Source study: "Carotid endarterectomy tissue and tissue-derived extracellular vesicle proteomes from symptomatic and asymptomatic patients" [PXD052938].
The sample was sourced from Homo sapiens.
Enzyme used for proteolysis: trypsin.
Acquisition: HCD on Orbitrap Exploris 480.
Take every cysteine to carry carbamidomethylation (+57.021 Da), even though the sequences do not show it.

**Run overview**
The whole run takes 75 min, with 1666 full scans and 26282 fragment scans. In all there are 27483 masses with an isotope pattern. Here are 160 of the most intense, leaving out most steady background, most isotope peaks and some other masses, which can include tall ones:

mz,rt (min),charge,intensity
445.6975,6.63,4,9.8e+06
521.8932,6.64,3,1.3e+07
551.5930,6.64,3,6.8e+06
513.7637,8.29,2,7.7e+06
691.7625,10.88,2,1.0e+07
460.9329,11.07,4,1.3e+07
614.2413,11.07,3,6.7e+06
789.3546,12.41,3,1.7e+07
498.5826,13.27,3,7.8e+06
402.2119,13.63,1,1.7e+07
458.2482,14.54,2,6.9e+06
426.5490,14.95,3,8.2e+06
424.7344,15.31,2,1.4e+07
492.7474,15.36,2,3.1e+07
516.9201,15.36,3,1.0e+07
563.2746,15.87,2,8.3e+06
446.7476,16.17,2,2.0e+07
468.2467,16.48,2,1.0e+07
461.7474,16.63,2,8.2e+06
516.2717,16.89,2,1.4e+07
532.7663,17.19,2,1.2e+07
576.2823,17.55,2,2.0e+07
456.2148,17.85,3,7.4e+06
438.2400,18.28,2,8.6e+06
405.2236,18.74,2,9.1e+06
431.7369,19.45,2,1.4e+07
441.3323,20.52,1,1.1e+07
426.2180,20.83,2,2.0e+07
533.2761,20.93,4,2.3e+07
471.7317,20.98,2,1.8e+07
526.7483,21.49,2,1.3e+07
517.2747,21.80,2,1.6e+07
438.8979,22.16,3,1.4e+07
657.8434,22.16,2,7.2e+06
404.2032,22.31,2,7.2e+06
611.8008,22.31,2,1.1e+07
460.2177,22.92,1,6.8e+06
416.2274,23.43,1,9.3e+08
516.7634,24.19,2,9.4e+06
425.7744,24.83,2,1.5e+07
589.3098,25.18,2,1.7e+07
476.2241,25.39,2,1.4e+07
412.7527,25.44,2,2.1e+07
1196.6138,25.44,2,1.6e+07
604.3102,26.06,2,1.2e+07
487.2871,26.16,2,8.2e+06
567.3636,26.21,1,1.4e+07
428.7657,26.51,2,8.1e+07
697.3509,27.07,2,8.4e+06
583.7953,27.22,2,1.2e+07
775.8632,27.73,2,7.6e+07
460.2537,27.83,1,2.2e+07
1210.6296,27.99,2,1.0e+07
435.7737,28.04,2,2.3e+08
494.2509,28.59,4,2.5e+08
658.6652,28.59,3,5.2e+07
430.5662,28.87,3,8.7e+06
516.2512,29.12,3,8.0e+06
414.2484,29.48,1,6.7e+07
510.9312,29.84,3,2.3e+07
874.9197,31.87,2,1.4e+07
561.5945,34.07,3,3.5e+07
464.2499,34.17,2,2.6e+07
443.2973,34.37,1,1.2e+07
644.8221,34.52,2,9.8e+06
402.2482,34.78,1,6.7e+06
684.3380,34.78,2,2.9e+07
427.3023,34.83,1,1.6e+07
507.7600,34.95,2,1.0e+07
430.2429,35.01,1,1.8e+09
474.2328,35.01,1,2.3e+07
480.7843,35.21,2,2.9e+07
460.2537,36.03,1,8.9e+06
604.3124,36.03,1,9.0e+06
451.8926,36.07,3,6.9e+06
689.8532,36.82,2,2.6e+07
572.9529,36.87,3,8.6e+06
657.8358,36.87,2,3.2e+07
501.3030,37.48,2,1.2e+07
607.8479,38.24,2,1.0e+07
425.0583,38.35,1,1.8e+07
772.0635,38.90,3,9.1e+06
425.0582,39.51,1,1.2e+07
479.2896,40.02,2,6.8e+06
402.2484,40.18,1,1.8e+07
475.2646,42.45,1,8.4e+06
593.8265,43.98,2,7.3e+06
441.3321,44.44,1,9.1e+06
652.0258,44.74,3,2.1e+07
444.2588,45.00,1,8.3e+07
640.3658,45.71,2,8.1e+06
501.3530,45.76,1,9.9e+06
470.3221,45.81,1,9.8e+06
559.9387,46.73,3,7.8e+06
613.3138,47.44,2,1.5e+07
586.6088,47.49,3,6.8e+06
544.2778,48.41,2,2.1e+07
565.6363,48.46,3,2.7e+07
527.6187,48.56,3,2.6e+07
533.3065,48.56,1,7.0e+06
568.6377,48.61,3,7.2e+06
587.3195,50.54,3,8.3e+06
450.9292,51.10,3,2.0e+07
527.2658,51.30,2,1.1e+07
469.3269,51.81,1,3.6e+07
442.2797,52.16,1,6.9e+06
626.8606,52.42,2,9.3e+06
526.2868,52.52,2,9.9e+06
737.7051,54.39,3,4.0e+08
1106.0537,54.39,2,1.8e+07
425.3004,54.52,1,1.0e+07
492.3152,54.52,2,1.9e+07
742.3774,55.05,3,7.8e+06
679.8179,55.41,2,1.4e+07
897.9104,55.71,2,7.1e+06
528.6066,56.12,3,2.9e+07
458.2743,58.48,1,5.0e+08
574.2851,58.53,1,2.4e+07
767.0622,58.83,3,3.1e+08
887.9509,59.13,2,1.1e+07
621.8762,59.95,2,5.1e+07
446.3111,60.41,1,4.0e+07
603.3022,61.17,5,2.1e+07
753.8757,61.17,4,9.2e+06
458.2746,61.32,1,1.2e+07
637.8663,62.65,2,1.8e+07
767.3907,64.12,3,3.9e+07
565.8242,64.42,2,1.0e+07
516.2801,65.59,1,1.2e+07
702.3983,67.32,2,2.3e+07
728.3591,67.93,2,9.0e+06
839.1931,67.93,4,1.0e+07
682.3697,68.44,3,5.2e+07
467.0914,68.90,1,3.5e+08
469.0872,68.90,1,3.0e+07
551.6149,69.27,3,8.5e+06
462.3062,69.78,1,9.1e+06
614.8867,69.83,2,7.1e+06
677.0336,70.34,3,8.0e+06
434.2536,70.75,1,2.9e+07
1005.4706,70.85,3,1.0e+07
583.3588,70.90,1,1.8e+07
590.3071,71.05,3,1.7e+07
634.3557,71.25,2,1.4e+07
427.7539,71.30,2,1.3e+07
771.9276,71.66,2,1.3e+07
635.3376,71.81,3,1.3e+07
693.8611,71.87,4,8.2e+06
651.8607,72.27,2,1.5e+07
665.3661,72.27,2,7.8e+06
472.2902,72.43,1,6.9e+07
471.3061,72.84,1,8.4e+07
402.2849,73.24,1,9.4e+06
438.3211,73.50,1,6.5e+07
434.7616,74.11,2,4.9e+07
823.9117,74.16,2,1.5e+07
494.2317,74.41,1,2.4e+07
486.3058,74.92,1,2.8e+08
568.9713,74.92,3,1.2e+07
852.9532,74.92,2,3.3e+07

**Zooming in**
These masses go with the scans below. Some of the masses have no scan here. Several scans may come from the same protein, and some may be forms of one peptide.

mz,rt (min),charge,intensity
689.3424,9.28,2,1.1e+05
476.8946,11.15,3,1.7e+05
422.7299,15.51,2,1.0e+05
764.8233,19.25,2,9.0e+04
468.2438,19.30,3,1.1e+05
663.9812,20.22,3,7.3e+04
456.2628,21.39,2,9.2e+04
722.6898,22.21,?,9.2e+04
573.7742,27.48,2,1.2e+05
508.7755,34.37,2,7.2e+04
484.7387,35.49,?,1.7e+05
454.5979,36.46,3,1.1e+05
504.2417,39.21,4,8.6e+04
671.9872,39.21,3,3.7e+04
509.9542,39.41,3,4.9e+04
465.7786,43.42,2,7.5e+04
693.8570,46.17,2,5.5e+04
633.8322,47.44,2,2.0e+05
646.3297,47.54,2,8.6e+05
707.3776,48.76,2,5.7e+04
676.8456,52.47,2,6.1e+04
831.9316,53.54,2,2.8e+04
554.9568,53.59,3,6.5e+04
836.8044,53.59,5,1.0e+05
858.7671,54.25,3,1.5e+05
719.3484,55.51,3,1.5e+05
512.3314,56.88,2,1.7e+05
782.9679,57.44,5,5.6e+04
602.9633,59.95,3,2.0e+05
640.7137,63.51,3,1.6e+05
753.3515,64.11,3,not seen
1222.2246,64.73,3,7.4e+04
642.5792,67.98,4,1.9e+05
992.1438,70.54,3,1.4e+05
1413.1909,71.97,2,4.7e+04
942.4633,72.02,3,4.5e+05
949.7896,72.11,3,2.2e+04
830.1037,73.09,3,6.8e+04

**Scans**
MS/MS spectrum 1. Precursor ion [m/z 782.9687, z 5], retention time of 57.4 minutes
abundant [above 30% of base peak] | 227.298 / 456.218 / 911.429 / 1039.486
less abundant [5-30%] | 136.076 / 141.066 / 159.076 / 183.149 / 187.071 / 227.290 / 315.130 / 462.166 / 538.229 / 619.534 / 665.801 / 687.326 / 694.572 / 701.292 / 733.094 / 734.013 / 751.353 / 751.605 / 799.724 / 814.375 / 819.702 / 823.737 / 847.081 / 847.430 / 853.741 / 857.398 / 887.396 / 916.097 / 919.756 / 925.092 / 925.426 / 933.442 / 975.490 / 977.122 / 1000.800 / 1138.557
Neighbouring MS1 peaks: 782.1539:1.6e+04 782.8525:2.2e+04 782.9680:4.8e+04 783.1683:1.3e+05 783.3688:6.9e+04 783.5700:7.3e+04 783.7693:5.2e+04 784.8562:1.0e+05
Proposed peptides:
1. GEQM[Oxidation]ASYFGHSVAVTDVNGDGRHDLLVGAPLYM[Oxidation]ESR (confidence 0.90)
Fragment assignments: 136.076 is Imm-Y | 159.076 is a2 | 187.071 is b2 | 315.130 is b3 | 456.218 is y7++ | 462.166 is b4 | 538.229 is y4 | 701.292 is y5 | 814.375 is y6 | 847.430 is y7-CH4SO | 887.396 is b25+++ | 911.429 is y7 | 925.092 is b26+++ | 925.426 is b26+++ iso1 | 975.490 is y27+++ | 977.122 is b28+++ | 1000.800 is b29+++ | 1039.486 is y9 | 1138.557 is y10

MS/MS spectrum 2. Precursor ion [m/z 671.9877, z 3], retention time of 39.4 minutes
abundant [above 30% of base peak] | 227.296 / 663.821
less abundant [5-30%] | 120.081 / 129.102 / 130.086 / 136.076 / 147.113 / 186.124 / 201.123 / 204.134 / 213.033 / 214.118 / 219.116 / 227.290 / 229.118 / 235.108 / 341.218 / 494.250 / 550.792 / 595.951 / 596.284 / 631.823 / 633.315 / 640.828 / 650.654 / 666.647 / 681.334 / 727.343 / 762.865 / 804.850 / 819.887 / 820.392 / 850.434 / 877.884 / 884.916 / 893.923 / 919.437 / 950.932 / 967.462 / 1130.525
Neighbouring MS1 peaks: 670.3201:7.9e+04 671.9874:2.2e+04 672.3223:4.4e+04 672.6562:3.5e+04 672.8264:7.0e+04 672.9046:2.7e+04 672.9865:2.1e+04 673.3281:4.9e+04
Proposed peptides:
1. LDFNYHRQEGM[Oxidation]EAFLK (confidence 0.98)
Fragment assignments: 120.081 is Imm-F | 129.102 is y1-H2O | 130.086 is y1-NH3 | 136.076 is Imm-Y | 147.113 is y1 | 201.123 is a2 | 204.134 is y3++ | 229.118 is b2 | 595.951 is y14+++ | 596.284 is y14+++ iso1 | 650.654 is p-CH4SO+++ | 681.334 is y11++ | 762.865 is y12++ | 819.887 is y13++ | 820.392 is y13++ iso1 | 877.884 is b14++ | 884.916 is y14-NH3++ | 950.932 is y15++

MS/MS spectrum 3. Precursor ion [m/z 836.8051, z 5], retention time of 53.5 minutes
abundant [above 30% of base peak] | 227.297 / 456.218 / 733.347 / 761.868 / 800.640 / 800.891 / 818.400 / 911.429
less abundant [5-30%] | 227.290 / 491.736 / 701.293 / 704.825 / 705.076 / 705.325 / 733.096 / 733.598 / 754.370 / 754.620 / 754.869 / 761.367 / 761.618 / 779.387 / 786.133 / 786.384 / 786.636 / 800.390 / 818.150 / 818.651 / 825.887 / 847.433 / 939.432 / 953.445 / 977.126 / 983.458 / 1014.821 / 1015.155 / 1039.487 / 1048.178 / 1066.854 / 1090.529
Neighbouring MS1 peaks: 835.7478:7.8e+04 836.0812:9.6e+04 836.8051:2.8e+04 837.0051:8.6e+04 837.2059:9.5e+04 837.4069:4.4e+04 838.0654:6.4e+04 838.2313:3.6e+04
Compared with scan 1, the neutral mass is about 269.18 Da heavier. The peaks in common include that scan's y5, y7, y7++ and y9. Shifted by that mass, divided by the ion's charge: that scan's b25+++ to 977.126 (b27+++ here), b26+++ to 1014.821 (b28+++ here), b28+++ to 1066.854 (b30+++ here), b29+++ to 1090.529 (b31+++ here).
Proposed peptides:
1. LRGEQM[Oxidation]ASYFGHSVAVTDVNGDGRHDLLVGAPLYM[Oxidation]ESR (confidence 0.60)
Fragment assignments: 456.218 is y7++ | 491.736 is y8++ | 701.293 is y5 | 800.390 is y14-NH3++ | 825.887 is b15++ | 847.433 is y7-CH4SO | 911.429 is y7 | 939.432 is b26+++ | 977.126 is b27+++ | 983.458 is b18++ | 1014.821 is b28+++ | 1015.155 is b28+++ iso1 | 1039.487 is y9 | 1066.854 is b30+++ | 1090.529 is b31+++

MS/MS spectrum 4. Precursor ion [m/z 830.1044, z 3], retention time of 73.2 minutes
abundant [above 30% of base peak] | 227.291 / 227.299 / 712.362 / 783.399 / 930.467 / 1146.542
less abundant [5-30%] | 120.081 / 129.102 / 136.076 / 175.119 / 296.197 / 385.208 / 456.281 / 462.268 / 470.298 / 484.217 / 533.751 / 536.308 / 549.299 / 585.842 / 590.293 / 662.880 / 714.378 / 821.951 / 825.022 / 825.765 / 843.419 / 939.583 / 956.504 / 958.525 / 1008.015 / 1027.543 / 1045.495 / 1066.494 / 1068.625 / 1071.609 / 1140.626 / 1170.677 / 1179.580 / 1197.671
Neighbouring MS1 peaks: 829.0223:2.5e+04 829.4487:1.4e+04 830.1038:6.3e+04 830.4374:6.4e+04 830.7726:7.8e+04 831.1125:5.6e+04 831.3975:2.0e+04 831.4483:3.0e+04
Proposed peptides:
1. VKVEPLYELVTATDFAYSSTVR (confidence 0.99)
Fragment assignments: 120.081 is Imm-F | 136.076 is Imm-Y | 175.119 is y1 | 456.281 is b4 | 462.268 is y4 | 536.308 is b9++ | 549.299 is y5 | 585.842 is b10++ | 662.880 is b12-H2O++ | 712.362 is y6 | 783.399 is y7 | 930.467 is y8 | 958.525 is b8 | 1008.015 is y18-H2O++ | 1045.495 is y9 | 1071.609 is b9 | 1146.542 is y10 | 1170.677 is b10
Probable co-eluting peptide: ATSFLLALEPELEAR (2+), giving 714.378 is y6 | 843.419 is y7 | 956.504 is y8 | 1027.543 is y9 | 1140.626 is y10

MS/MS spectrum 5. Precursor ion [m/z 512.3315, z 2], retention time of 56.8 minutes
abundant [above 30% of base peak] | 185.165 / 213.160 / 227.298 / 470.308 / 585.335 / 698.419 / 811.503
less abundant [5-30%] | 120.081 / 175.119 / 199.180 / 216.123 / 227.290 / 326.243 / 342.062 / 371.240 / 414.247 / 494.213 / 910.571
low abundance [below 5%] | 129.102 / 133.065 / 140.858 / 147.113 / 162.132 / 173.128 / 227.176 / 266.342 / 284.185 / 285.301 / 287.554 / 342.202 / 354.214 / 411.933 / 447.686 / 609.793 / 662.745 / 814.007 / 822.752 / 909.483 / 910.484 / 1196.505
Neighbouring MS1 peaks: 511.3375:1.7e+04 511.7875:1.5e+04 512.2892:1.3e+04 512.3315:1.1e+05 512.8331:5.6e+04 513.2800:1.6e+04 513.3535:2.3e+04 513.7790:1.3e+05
Proposed peptides:
1. IVLLDVPVR (confidence 0.99)
Fragment assignments: 175.119 is y1 | 185.165 is a2 | 199.180 is internal LL-CO | 213.160 is b2 | 227.176 is internal LL | 326.243 is b3 | 342.202 is internal LLD | 354.214 is y3-NH3 | 371.240 is y3 | 470.308 is y4 | 585.335 is y5 | 698.419 is y6 | 811.503 is y7 | 910.571 is y8

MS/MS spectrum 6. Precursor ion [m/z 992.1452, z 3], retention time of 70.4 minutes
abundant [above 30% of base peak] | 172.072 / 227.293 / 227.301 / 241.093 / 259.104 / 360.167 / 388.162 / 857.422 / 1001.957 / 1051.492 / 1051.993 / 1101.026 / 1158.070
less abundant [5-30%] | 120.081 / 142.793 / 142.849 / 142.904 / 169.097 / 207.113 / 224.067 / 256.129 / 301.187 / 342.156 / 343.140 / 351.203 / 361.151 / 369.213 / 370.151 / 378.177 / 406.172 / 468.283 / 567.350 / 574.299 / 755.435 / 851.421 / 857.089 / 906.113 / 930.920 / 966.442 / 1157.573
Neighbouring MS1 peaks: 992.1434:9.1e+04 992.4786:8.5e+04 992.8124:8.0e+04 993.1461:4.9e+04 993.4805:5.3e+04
Proposed peptides:
1. GNSFPASLVVAAEEGEREQNSLDSWGPK (confidence 0.90)
Fragment assignments: 120.081 is Imm-F | 169.097 is internal PA | 172.072 is b2 | 241.093 is b3-H2O | 256.129 is internal PAS | 259.104 is b3 | 301.187 is y3 | 369.213 is internal PASL | 378.177 is a4 | 388.162 is b4-H2O | 406.172 is b4 | 468.283 is internal PASLV | 567.350 is internal PASLVV | 574.299 is y5 | 906.113 is y25+++ | 930.920 is y16++ | 966.442 is y17++ | 1001.957 is y18++ | 1051.492 is y19++ | 1051.993 is y19++ iso1 | 1101.026 is y20++ | 1157.573 is y21++ | 1158.070 is y21++ iso1

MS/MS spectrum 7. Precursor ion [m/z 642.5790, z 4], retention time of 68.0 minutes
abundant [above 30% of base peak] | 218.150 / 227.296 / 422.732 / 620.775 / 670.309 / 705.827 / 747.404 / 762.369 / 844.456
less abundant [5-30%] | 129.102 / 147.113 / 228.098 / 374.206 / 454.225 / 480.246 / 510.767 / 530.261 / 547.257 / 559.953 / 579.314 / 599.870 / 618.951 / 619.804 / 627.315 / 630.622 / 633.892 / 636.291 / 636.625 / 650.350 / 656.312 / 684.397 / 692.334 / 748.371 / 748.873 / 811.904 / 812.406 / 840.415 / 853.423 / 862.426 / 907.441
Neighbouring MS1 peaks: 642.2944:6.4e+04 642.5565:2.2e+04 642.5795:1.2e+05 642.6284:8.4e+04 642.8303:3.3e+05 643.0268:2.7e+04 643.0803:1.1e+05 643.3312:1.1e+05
Proposed peptides:
1. GDLSGHFEHLM[Oxidation]VALVTPPAVFDAK (confidence 0.99)
Fragment assignments: 129.102 is y1-H2O | 147.113 is y1 | 218.150 is y2 | 374.206 is y7++ | 422.732 is y8++ | 480.246 is y4 | 530.261 is internal PAVFD | 547.257 is b10++ | 579.314 is y5 | 620.775 is b11++ | 627.315 is internal PPAVFD | 650.350 is y6 | 670.309 is b12++ | 705.827 is b13++ | 747.404 is y7 | 762.369 is b14++ | 811.904 is b15++ | 812.406 is b15++ iso1 | 844.456 is y8 | 853.423 is b16-H2O++ | 862.426 is b16++

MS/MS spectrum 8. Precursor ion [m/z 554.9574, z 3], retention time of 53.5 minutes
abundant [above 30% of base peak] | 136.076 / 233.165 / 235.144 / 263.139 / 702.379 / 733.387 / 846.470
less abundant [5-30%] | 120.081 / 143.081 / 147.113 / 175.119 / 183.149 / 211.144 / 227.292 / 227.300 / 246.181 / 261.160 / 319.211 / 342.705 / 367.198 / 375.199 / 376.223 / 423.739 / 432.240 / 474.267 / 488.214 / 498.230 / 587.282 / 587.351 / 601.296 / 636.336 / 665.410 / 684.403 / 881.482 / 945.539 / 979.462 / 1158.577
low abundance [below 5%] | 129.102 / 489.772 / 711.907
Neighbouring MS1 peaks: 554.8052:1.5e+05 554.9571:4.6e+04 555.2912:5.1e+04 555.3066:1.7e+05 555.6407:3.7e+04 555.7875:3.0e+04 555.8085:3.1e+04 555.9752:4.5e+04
Proposed peptides:
1. QTFKIDIDPEETVK (confidence 0.90)
Fragment assignments: 120.081 is Imm-F | 129.102 is y1-H2O | 147.113 is y1 | 246.181 is y2 | 367.198 is b6++ | 423.739 is b7++ | 733.387 is b6 | 846.470 is b7

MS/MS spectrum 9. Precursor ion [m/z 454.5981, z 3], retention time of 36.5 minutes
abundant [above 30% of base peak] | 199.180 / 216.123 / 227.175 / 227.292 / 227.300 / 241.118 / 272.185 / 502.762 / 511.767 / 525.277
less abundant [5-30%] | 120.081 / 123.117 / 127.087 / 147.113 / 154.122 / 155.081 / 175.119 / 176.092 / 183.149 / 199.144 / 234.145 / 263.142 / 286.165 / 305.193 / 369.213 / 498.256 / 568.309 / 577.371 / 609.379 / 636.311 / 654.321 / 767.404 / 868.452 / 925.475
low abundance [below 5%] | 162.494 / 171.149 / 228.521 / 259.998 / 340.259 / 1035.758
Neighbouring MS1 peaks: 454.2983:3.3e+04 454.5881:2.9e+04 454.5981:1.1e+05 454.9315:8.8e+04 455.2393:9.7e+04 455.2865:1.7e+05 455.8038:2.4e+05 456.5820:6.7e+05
Proposed peptides:
1. ILIPGTLEPGHSK (confidence 0.99)
Fragment assignments: 147.113 is y1 | 199.180 is a2 | 227.175 is b2 | 234.145 is y2 | 263.142 is y5++ | 340.259 is b3 | 369.213 is internal IPGT | 498.256 is internal PGTLE | 502.762 is y10-H2O++ | 511.767 is y10++ | 525.277 is y5 | 568.309 is y11++ | 577.371 is b6-H2O | 636.311 is y6-H2O | 654.321 is y6 | 767.404 is y7 | 868.452 is y8 | 925.475 is y9

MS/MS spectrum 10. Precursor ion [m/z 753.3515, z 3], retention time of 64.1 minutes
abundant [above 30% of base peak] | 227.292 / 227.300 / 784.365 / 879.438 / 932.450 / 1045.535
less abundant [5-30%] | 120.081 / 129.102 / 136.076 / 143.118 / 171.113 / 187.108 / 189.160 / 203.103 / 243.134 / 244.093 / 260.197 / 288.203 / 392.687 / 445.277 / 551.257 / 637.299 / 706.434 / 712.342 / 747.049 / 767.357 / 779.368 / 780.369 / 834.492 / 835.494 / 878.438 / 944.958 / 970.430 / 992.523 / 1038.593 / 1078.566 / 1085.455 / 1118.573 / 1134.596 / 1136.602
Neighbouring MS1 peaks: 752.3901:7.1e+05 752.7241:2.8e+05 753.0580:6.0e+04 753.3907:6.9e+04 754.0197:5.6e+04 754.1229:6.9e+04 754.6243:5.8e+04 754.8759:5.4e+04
Proposed peptides: no peptide assigned

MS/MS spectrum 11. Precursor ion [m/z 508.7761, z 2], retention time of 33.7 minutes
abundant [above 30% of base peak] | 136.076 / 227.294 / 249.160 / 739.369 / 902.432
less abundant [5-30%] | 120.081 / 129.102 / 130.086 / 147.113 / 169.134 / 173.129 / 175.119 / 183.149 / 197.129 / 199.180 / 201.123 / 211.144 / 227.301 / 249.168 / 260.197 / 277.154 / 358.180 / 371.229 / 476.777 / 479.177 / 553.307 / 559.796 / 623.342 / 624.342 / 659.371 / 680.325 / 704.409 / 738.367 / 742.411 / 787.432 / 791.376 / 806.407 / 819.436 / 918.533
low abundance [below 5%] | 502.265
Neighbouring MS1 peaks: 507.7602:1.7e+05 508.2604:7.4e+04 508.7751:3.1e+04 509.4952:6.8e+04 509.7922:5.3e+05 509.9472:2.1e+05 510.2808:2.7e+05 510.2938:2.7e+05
Proposed peptides:
1. PLM[Oxidation]ELIER (confidence 0.45)
Fragment assignments: 175.119 is y1 | 183.149 is a2 | 211.144 is b2 | 358.180 is b3 | 476.777 is p-CH4SO++ | 659.371 is y5 | 742.411 is y6-CH4SO | 806.407 is y6

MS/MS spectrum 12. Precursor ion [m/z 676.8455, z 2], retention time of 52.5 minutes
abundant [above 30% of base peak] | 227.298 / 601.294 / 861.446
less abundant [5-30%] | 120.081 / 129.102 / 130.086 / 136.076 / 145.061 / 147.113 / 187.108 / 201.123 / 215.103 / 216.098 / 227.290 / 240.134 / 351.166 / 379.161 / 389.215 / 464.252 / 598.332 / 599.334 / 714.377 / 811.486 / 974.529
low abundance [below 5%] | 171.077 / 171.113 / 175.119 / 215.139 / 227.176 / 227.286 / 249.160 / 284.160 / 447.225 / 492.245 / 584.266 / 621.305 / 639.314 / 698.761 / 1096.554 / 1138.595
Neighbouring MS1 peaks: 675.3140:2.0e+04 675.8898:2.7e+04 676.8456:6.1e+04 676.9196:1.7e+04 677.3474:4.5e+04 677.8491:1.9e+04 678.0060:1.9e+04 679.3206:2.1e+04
Proposed peptides:
1. SGAYLFLPDGNAK (confidence 0.99)
Fragment assignments: 120.081 is Imm-F | 129.102 is y1-H2O | 130.086 is y1-NH3 | 136.076 is Imm-Y | 145.061 is b2 | 147.113 is y1 | 201.123 is y2-NH3 | 216.098 is b3 | 351.166 is a4 | 379.161 is b4 | 389.215 is y4 | 464.252 is a5 | 492.245 is b5 | 584.266 is y6-NH3 | 601.294 is y6 | 621.305 is b6-H2O | 639.314 is b6 | 714.377 is y7 | 861.446 is y8 | 974.529 is y9

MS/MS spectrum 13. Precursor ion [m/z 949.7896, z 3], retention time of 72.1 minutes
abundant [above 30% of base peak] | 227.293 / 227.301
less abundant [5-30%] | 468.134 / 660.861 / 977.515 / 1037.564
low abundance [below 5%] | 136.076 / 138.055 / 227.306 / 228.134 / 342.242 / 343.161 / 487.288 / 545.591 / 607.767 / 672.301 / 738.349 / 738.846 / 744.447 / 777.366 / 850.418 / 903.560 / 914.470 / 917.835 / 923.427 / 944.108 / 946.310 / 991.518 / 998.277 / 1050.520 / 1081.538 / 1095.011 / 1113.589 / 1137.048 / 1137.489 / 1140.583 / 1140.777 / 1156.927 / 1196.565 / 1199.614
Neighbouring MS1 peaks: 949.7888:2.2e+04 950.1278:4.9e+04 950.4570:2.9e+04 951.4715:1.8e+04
Proposed peptides:
1. GAVDIDDNGYPDLIVGAYGANQVAVYR and a sodium ion in place of a proton (+21.982 Da), position not fixed by the fragments (confidence 0.40)
Fragment assignments: 136.076 is Imm-Y | 228.134 is b3 | 343.161 is b4 | 914.470 is y17++ | 944.108 is p-NH3+++ | 977.515 is y9 | 1081.538 is y20++ | 1140.583 is y10 | 1196.565 is y22++

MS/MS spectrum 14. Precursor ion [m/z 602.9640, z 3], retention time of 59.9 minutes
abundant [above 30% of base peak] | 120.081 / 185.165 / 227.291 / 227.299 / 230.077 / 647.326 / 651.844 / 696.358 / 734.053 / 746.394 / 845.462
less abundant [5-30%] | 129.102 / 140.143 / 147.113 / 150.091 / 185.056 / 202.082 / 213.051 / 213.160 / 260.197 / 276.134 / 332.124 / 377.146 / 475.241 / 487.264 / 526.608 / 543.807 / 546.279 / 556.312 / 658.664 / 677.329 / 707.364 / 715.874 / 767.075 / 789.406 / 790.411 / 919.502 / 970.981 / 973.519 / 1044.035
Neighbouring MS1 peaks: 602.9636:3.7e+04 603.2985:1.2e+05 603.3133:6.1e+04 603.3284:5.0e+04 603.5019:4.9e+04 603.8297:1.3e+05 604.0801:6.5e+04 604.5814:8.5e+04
Proposed peptides:
1. DNFQDTLQVVTAHYR (confidence 0.99)
Fragment assignments: 120.081 is Imm-F | 202.082 is a2 | 213.051 is b2-NH3 | 230.077 is b2 | 276.134 is internal FQ | 377.146 is b3 | 475.241 is y3 | 487.264 is y8++ | 526.608 is y13+++ | 543.807 is y9++ | 546.279 is y4 | 647.326 is y5 | 651.844 is y11++ | 707.364 is y12-NH3++ | 715.874 is y12++ | 746.394 is y6 | 789.406 is y13++ | 845.462 is y7 | 973.519 is y8

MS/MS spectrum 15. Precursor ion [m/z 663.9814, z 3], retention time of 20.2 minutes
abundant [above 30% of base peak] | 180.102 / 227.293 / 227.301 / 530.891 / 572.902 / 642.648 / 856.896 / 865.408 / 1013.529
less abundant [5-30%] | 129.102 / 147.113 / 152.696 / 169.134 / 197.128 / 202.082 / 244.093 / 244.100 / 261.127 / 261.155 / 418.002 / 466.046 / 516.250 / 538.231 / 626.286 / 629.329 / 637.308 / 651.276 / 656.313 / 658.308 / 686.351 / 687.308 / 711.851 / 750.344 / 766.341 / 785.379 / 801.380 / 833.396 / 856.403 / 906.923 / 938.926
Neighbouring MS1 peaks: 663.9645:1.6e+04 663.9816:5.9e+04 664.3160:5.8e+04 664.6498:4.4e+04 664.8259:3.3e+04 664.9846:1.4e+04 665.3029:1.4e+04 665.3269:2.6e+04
Proposed peptides:
1. LM[Oxidation]QDDNRGLEQGIQDNK (confidence 0.99)
Fragment assignments: 129.102 is y1-H2O | 147.113 is y1 | 197.128 is b2-CH4SO | 261.127 is b2 | 261.155 is y2 | 626.286 is y16+++ | 629.329 is y11++ | 642.648 is p-CH4SO+++ | 658.308 is p-NH3+++ | 686.351 is y12++ | 687.308 is b12++ | 785.379 is y7-NH3 | 801.380 is y14++ | 906.923 is y16-CH4SO++ | 938.926 is y16++

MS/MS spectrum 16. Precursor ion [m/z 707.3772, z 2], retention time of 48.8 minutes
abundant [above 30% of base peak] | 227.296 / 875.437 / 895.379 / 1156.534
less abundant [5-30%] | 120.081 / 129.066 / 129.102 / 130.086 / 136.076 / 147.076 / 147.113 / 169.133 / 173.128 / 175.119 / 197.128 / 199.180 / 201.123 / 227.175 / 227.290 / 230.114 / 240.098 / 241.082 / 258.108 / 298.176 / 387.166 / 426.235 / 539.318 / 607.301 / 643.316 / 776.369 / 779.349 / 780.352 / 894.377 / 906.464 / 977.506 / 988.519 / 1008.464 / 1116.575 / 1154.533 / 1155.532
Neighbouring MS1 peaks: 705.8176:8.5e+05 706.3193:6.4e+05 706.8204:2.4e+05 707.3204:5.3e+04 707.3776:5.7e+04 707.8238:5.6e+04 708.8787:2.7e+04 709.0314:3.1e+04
Proposed peptides:
1. PVTQIVSAEAWGR (confidence 0.99)
Fragment assignments: 169.133 is a2 | 175.119 is y1 | 197.128 is b2 | 298.176 is b3 | 387.166 is internal EAW | 426.235 is b4 | 539.318 is b5 | 776.369 is y7 | 875.437 is y8 | 988.519 is y9 | 1116.575 is y10

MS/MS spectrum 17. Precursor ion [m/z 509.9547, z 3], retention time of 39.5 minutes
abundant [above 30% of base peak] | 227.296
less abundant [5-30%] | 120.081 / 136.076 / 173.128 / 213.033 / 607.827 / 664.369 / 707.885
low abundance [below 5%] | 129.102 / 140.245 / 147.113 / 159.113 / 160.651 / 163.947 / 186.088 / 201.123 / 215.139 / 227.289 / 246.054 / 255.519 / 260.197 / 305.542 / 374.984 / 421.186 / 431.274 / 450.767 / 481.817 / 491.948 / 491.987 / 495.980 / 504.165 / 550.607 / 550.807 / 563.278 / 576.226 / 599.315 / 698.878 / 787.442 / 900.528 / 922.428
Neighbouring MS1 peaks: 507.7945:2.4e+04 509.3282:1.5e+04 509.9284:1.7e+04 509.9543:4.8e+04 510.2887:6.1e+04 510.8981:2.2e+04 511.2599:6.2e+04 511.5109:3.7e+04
Proposed peptides:
1. LSLNAELQLDRQK (confidence 0.99)
Fragment assignments: 129.102 is y1-H2O | 147.113 is y1 | 173.128 is a2 | 201.123 is b2 | 431.274 is y3 | 450.767 is y7++ | 550.807 is y9++ | 599.315 is y10-NH3++ | 607.827 is y10++ | 664.369 is y11++ | 698.878 is y12-H2O++ | 707.885 is y12++ | 787.442 is y6 | 900.528 is y7

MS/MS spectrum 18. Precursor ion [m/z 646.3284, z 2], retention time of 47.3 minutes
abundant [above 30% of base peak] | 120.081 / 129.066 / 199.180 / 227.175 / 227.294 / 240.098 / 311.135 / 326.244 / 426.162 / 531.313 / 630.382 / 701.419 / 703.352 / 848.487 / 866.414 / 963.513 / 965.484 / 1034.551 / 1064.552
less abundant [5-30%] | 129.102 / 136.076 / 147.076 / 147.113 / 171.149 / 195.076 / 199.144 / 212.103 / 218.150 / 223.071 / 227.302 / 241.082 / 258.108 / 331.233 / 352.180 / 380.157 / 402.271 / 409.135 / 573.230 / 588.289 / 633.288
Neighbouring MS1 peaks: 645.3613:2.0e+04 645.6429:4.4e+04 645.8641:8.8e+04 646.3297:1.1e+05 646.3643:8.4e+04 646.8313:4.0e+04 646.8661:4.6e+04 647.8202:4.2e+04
Proposed peptides:
1. EQADFAVEALAK (confidence 0.99)
Fragment assignments: 120.081 is Imm-F | 129.102 is y1-H2O | 147.113 is y1 | 218.150 is y2 | 240.098 is b2-H2O | 241.082 is b2-NH3 | 258.108 is b2 | 311.135 is b3-H2O | 331.233 is y3 | 402.271 is y4 | 426.162 is b4-H2O | 531.313 is y5 | 573.230 is b5-H2O | 630.382 is y6 | 701.419 is y7 | 848.487 is y8 | 963.513 is y9 | 1034.551 is y10

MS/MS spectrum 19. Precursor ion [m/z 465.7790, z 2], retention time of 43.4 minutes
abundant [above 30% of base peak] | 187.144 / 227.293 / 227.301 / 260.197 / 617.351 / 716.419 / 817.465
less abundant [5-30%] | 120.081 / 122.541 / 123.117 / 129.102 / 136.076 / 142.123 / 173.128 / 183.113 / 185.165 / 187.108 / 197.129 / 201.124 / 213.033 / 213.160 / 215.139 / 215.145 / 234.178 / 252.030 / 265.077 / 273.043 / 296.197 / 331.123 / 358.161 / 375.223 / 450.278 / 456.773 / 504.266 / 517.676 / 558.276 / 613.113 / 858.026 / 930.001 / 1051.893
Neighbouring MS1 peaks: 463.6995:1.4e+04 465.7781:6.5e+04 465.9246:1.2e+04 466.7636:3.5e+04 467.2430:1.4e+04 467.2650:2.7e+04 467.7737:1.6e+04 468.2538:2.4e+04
Proposed peptides:
1. LTVLEDLK (confidence 0.99)
Fragment assignments: 129.102 is y1-H2O | 173.128 is internal TV-CO | 183.113 is internal TV-H2O | 185.165 is internal VL-CO | 187.144 is a2 | 197.129 is b2-H2O | 201.124 is internal TV | 213.160 is internal VL | 215.139 is b2 | 260.197 is y2 | 296.197 is b3-H2O | 358.161 is internal LED | 375.223 is y3 | 456.773 is p-H2O++ | 504.266 is y4 | 617.351 is y5 | 716.419 is y6 | 817.465 is y7

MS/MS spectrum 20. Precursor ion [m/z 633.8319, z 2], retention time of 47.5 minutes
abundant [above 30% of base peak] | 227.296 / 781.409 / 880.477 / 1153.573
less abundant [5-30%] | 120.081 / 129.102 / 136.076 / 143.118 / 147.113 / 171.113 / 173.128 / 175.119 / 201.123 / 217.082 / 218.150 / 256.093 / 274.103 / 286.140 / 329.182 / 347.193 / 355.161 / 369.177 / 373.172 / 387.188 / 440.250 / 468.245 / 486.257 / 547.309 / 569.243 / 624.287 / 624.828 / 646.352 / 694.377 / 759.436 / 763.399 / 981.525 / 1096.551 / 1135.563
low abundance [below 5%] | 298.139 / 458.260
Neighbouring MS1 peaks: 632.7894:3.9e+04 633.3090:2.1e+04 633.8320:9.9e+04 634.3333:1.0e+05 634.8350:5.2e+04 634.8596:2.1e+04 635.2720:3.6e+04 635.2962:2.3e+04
Proposed peptides:
1. IGDTVSFSIEAK (confidence 0.99)
Fragment assignments: 120.081 is Imm-F | 129.102 is y1-H2O | 143.118 is a2 | 147.113 is y1 | 171.113 is b2 | 201.123 is y2-NH3 | 217.082 is internal DT | 218.150 is y2 | 256.093 is internal GDT-H2O | 274.103 is internal GDT | 286.140 is b3 | 329.182 is y3-H2O | 347.193 is y3 | 369.177 is b4-H2O | 373.172 is internal GDTV | 387.188 is b4 | 458.260 is a5 | 468.245 is b5-H2O | 486.257 is b5 | 547.309 is y5 | 624.828 is p-H2O++ | 694.377 is y6 | 763.399 is y7-H2O | 781.409 is y7 | 880.477 is y8 | 981.525 is y9 | 1096.551 is y10 | 1135.563 is y11-H2O | 1153.573 is y11

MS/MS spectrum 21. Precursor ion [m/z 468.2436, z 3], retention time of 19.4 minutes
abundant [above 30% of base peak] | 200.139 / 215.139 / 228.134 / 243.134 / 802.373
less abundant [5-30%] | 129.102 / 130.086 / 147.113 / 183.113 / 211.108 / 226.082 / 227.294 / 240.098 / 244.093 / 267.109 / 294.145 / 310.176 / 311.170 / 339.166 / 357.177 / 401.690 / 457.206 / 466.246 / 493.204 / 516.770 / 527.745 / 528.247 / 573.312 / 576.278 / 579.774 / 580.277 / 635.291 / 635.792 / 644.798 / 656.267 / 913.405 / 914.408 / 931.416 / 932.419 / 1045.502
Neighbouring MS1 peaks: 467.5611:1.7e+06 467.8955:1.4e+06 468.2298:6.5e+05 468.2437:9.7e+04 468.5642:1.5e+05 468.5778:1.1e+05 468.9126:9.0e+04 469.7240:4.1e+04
Proposed peptides:
1. EQLTEEAREGIK (confidence 0.90)
Fragment assignments: 129.102 is y1-H2O | 130.086 is y1-NH3 | 147.113 is y1 | 240.098 is b2-H2O | 466.246 is y8++ | 516.770 is y9++ | 573.312 is y10++

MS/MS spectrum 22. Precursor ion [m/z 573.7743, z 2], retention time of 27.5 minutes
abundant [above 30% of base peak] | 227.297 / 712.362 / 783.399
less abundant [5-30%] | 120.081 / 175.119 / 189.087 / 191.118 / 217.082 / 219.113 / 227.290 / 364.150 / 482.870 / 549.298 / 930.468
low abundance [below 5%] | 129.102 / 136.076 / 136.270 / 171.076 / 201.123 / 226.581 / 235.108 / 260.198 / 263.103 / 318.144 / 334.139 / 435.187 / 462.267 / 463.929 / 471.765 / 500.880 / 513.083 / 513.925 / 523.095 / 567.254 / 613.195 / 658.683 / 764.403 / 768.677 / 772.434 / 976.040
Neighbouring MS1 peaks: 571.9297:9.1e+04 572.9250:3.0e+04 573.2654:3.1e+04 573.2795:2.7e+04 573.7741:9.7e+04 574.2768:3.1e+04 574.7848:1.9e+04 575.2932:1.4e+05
Compared with scan 4, this peptide measures about 1341.76 Da lighter. Recurring here: scan 4's y1, y4, y5, y6, y7 and y8.
Proposed peptides:
1. TDFAYSSTVR (confidence 0.99)
Fragment assignments: 120.081 is Imm-F | 136.076 is Imm-Y | 175.119 is y1 | 189.087 is a2 | 191.118 is internal FA-CO | 201.123 is internal TV | 217.082 is b2 | 219.113 is internal FA | 235.108 is internal AY | 263.103 is internal DF | 334.139 is internal DFA | 364.150 is b3 | 435.187 is b4 | 462.267 is y4 | 549.298 is y5 | 712.362 is y6 | 783.399 is y7 | 930.468 is y8

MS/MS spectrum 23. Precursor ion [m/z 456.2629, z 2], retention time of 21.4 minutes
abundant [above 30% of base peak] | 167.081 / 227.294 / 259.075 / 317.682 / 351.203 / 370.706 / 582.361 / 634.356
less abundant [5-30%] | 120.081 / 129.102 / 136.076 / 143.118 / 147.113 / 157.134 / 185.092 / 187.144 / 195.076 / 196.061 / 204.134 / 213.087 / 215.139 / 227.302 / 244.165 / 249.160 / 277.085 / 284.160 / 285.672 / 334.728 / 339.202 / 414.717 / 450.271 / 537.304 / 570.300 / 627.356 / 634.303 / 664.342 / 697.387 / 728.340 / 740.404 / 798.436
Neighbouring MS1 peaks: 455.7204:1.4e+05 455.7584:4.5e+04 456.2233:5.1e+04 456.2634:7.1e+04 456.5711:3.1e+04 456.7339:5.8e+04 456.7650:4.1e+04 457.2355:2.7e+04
Proposed peptides:
1. ITDPIQPK (confidence 0.99)
Fragment assignments: 129.102 is y1-H2O | 147.113 is y1 | 187.144 is a2 | 215.139 is b2 | 244.165 is y2 | 582.361 is y5 | 697.387 is y6 | 798.436 is y7

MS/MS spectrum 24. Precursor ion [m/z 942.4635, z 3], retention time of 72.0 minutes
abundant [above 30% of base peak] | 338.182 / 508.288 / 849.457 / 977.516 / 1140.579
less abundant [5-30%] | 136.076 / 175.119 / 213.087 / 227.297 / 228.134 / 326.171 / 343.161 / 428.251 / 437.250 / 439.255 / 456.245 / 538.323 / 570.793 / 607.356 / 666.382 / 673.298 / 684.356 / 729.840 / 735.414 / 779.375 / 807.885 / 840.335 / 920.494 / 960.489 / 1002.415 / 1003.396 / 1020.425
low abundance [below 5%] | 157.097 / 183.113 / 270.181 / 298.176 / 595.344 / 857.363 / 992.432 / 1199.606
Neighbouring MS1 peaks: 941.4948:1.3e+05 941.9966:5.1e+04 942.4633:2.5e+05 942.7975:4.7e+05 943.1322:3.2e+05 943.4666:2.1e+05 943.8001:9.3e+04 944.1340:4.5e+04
Proposed peptides:
1. GAVDIDDNGYPDLIVGAYGANQVAVYR (confidence 0.99)
Fragment assignments: 136.076 is Imm-Y | 157.097 is internal VG | 175.119 is y1 | 213.087 is internal PD | 228.134 is b3 | 270.181 is internal IVG | 326.171 is internal PDL | 338.182 is y2 | 343.161 is b4 | 428.251 is a5 | 437.250 is y3 | 439.255 is internal PDLI | 456.245 is b5 | 508.288 is y4 | 538.323 is internal PDLIV | 570.793 is y10++ | 595.344 is internal PDLIVG | 607.356 is y5 | 684.356 is y13++ | 735.414 is y6 | 840.335 is b9-NH3 | 849.457 is y7 | 857.363 is b9 | 920.494 is y8 | 960.489 is y9-NH3 | 977.516 is y9 | 992.432 is a10 | 1002.415 is b10-H2O | 1003.396 is b10-NH3 | 1020.425 is b10 | 1140.579 is y10

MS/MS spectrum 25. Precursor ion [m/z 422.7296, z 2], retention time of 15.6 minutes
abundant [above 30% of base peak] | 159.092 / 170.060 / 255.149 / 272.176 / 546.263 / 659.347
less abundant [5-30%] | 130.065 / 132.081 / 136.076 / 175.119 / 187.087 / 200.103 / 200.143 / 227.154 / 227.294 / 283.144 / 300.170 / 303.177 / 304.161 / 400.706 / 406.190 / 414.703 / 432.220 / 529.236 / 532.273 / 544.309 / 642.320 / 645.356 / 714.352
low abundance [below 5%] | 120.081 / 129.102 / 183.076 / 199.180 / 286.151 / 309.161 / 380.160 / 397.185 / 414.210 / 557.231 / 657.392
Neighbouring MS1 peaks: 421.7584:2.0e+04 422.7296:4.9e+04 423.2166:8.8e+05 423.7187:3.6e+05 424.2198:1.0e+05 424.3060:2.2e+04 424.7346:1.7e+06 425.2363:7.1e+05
Proposed peptides:
1. AQLIDER (confidence 0.90)
Fragment assignments: 175.119 is y1 | 183.076 is b2-NH3 | 200.103 is b2 | 286.151 is y2-H2O | 304.161 is y2 | 532.273 is y4 | 645.356 is y5

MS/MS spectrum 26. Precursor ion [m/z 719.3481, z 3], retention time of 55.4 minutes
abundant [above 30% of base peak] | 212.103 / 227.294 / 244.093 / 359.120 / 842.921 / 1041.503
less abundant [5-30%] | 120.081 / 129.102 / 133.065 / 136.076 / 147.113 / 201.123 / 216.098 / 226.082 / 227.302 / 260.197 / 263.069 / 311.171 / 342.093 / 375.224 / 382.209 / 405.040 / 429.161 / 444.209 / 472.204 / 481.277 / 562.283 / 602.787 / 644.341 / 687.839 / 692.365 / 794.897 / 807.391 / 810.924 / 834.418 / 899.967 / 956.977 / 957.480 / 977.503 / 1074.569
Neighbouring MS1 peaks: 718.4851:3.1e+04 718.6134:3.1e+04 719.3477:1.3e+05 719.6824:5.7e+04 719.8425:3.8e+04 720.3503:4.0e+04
Proposed peptides:
1. NEDIPNVAVYPHN[Deamidated]GM[Oxidation]IDLK (confidence 0.98)
Fragment assignments: 129.102 is y1-H2O | 136.076 is Imm-Y | 147.113 is y1 | 212.103 is internal PN | 216.098 is a2 | 226.082 is b2-H2O | 244.093 is b2 | 260.197 is y2 | 311.171 is internal PNV | 342.093 is b3-NH3 | 359.120 is b3 | 375.224 is y3 | 382.209 is internal PNVA | 444.209 is a4 | 472.204 is b4 | 481.277 is internal PNVAV | 602.787 is y10++ | 644.341 is internal PNVAVY | 687.839 is y12++ | 692.365 is y6 | 807.391 is y7 | 810.924 is y15-CH4SO++ | 842.921 is y15++ | 956.977 is y17++ | 957.480 is y17++ iso1 | 977.503 is y9-CH4SO | 1041.503 is y9

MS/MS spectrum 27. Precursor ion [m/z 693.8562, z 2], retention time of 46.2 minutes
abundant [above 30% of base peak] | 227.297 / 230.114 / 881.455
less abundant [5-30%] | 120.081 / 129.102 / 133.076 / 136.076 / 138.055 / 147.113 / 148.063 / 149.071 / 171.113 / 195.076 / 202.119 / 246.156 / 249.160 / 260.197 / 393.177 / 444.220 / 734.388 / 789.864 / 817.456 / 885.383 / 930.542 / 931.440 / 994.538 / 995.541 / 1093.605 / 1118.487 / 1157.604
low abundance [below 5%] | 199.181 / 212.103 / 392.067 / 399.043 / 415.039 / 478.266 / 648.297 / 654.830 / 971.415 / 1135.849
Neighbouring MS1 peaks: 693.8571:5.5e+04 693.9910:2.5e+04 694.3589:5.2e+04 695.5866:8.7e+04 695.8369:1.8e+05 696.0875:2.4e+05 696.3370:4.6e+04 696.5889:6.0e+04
Proposed peptides:
1. TQYIFNNM[Oxidation]VLK (confidence 0.99)
Fragment assignments: 120.081 is Imm-F | 129.102 is y1-H2O | 136.076 is Imm-Y | 147.113 is y1 | 202.119 is a2 | 212.103 is b2-H2O | 230.114 is b2 | 260.197 is y2 | 393.177 is b3 | 734.388 is y6 | 817.456 is y7-CH4SO | 881.455 is y7 | 930.542 is y8-CH4SO | 994.538 is y8 | 995.541 is y8 iso1 | 1093.605 is y9-CH4SO | 1157.604 is y9

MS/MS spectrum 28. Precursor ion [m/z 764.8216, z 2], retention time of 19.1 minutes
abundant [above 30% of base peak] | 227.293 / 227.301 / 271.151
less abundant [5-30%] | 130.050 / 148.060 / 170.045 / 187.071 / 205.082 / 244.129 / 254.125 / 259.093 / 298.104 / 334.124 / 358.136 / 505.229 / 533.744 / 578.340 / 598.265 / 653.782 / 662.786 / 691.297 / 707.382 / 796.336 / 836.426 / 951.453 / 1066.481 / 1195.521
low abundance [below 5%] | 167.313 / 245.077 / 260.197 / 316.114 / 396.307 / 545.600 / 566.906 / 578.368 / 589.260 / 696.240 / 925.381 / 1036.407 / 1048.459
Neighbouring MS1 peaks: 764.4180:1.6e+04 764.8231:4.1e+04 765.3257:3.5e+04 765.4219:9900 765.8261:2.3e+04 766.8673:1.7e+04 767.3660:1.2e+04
Proposed peptides:
1. NRPPLEEDDEEGE (confidence 0.99)
Fragment assignments: 130.050 is y1-H2O | 148.060 is y1 | 187.071 is y2-H2O | 205.082 is y2 | 245.077 is internal ED | 254.125 is b2-NH3 | 259.093 is internal EE | 271.151 is b2 | 316.114 is y3-H2O | 334.124 is y3 | 533.744 is b9++ | 578.340 is b5 | 589.260 is b10-H2O++ | 598.265 is b10++ | 653.782 is b11-H2O++ | 662.786 is b11++ | 691.297 is b12++ | 707.382 is b6 | 836.426 is b7 | 951.453 is b8 | 1066.481 is b9 | 1195.521 is b10

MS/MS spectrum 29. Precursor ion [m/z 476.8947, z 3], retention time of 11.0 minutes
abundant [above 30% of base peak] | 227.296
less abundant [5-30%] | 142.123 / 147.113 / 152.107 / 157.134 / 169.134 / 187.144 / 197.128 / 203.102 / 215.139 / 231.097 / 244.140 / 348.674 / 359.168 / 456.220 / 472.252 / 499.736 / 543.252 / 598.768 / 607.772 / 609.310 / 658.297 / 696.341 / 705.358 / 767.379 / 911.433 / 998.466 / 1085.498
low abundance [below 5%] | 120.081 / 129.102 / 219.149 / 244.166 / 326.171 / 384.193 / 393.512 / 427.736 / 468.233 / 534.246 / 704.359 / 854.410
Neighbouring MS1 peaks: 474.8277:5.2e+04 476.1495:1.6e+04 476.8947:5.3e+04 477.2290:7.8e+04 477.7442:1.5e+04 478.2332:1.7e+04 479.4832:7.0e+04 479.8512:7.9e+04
Proposed peptides: not identified

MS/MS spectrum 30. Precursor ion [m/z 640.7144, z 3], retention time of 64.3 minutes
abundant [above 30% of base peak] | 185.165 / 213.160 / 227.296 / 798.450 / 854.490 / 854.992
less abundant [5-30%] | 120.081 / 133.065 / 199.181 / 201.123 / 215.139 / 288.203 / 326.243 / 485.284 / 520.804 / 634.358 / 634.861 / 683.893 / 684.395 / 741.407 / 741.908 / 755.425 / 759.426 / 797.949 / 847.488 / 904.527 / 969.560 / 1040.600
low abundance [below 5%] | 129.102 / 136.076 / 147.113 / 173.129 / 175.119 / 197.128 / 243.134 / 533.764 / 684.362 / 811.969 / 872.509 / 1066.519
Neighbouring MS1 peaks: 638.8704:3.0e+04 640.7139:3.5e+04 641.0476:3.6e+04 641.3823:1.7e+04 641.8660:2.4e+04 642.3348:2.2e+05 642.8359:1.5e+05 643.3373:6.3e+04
Compared with scan 5, this peptide measures about 896.47 Da heavier. Recurring here: that scan's b2, b3 and y1.
Proposed peptides:
1. IVLLDVPVRAEAQVELR (confidence 0.90)
Fragment assignments: 175.119 is y1 | 185.165 is a2 | 213.160 is b2 | 288.203 is y2 | 326.243 is b3 | 634.358 is y11++ | 634.861 is y11++ iso1 | 683.893 is y12++ | 741.407 is y13++ | 741.908 is y13++ iso1 | 797.949 is y14++ | 854.490 is y15++

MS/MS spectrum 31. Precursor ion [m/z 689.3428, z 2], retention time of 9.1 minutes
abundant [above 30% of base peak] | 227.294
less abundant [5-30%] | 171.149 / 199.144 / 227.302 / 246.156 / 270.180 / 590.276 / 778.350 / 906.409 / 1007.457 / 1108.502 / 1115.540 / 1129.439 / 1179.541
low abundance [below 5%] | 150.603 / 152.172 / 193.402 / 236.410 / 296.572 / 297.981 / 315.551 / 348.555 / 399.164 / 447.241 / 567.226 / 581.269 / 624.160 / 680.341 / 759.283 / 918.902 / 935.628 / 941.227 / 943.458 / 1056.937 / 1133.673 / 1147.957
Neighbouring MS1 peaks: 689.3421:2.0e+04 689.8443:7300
Proposed peptides:
1. VVATTQM[Oxidation]QAADAR (confidence 0.99)
Fragment assignments: 171.149 is a2 | 199.144 is b2 | 246.156 is y2 | 270.180 is b3 | 581.269 is y11-H2O++ | 590.276 is y11++ | 680.341 is p-H2O++ | 778.350 is y7 | 906.409 is y8 | 943.458 is y9-CH4SO | 1007.457 is y9 | 1108.502 is y10 | 1115.540 is y11-CH4SO | 1179.541 is y11

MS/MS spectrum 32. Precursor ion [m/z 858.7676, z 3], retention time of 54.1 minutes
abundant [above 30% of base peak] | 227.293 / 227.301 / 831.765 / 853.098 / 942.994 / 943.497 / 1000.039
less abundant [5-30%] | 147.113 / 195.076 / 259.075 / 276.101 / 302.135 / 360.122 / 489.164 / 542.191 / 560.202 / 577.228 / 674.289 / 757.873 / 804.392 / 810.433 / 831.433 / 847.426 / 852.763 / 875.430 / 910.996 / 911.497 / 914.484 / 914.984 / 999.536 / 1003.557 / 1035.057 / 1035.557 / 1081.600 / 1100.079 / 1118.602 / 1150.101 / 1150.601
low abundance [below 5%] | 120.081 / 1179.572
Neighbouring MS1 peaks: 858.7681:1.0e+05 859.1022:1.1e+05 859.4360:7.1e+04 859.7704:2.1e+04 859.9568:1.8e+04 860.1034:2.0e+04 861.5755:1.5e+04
Proposed peptides:
1. QM[Oxidation]TEAIGPSTIRDLAVAGPEM[Oxidation]QVK (confidence 0.90)
Fragment assignments: 147.113 is y1 | 259.075 is b2-NH3 | 276.101 is b2 | 302.135 is internal TEA | 360.122 is b3-NH3 | 489.164 is b4-NH3 | 560.202 is b5-NH3 | 577.228 is b5 | 804.392 is y7 | 852.763 is p-H2O+++ | 853.098 is p-NH3+++ | 875.430 is y8 | 910.996 is y18-CH4SO++ | 911.497 is y18-CH4SO++ iso1 | 942.994 is y18++ | 943.497 is y18++ iso1 | 999.536 is y19++ | 1000.039 is y19++ iso1 | 1035.057 is y20++ | 1150.101 is y22++ | 1150.601 is y22++ iso1

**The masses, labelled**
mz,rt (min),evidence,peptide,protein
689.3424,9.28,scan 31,VVATTQM[Oxidation]QAADAR,ANPEP
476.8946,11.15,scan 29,not assigned,-
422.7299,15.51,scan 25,AQLIDER,SPTA1 (or a close relative)
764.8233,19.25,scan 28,NRPPLEEDDEEGE,ITGA2B
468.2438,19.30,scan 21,EQLTEEAREGIK,DNAJB11
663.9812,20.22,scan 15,LM[Oxidation]QDDNRGLEQGIQDNK,MAN2A1
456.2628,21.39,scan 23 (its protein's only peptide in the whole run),ITDPIQPK,ANO1 (rests on one peptide)
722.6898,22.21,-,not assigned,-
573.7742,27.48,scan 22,TDFAYSSTVR,C8B
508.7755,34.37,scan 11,PLM[Oxidation]ELIER (only a guess),"ECE1, if the peptide is right"
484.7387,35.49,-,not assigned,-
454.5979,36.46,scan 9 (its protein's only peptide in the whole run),ILIPGTLEPGHSK,CD33 (rests on one peptide)
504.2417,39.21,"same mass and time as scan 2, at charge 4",LDFNYHRQEGM[Oxidation]EAFLK,CPM
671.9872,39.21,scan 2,LDFNYHRQEGM[Oxidation]EAFLK,CPM
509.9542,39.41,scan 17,LSLNAELQLDRQK,ITGA2B
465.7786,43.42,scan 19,LTVLEDLK,TRB
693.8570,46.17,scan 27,TQYIFNNM[Oxidation]VLK,MAN2A1
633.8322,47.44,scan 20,IGDTVSFSIEAK,ITGB3
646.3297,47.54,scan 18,EQADFAVEALAK,MYH10 (or a close relative)
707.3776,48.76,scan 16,PVTQIVSAEAWGR,TRB (or a close relative)
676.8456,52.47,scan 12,SGAYLFLPDGNAK,MAN2A1
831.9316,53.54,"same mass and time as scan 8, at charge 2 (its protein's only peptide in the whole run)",QTFKIDIDPEETVK,RAD23B (rests on one peptide)
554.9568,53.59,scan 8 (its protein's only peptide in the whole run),QTFKIDIDPEETVK,RAD23B (rests on one peptide)
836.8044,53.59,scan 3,LRGEQM[Oxidation]ASYFGHSVAVTDVNGDGRHDLLVGAPLYM[Oxidation]ESR (uncertain),"ITGA2B, if the peptide is right"
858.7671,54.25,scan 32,QM[Oxidation]TEAIGPSTIRDLAVAGPEM[Oxidation]QVK,MVP
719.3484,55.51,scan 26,NEDIPNVAVYPHN[Deamidated]GM[Oxidation]IDLK,ATP1B3
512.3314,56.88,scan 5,IVLLDVPVR,ITGA2B
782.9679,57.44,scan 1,GEQM[Oxidation]ASYFGHSVAVTDVNGDGRHDLLVGAPLYM[Oxidation]ESR,ITGA2B
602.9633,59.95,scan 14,DNFQDTLQVVTAHYR,ECE1
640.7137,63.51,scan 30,IVLLDVPVRAEAQVELR,ITGA2B
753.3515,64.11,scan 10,not assigned,-
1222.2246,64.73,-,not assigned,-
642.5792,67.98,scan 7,GDLSGHFEHLM[Oxidation]VALVTPPAVFDAK,ANXA3
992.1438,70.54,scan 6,GNSFPASLVVAAEEGEREQNSLDSWGPK,ITGA2B
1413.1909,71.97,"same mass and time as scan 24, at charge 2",GAVDIDDNGYPDLIVGAYGANQVAVYR,ITGA2B
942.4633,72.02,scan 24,GAVDIDDNGYPDLIVGAYGANQVAVYR,ITGA2B
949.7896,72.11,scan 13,GAVDIDDNGYPDLIVGAYGANQVAVYR with a sodium ion in place of a proton (+21.982 Da) (unlocalised) (only a guess),"ITGA2B, if the peptide is right"
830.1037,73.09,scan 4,VKVEPLYELVTATDFAYSSTVR,C8B

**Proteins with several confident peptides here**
- Scans 1, 5, 6, 17, 24, 28 and 30: 7 peptides of Integrin alpha-IIb (ITGA2B, P08514). These scans cover residues 313-348, 454-480, 533-545, 766-810 and 1027-1039 of its 1039 residues. Scans 3 and 13 may belong here too.
- Scans 4 and 22: 2 peptides of Complement component C8 beta chain (C8B, P07358). These scans cover residues 465-486 of its 591 residues.
- Scans 12, 15 and 27: 3 peptides of Alpha-mannosidase 2 (MAN2A1, Q16706). These scans cover residues 192-202, 805-817 and 958-974 of its 1144 residues.
- Scans 16 and 19: 2 peptides of T cell receptor beta chain MC.7.G5 (TRB, P0DTU4). These scans cover residues 133-140 and 252-264 of its 315 residues. 1 of the peptides could also come from a close relative.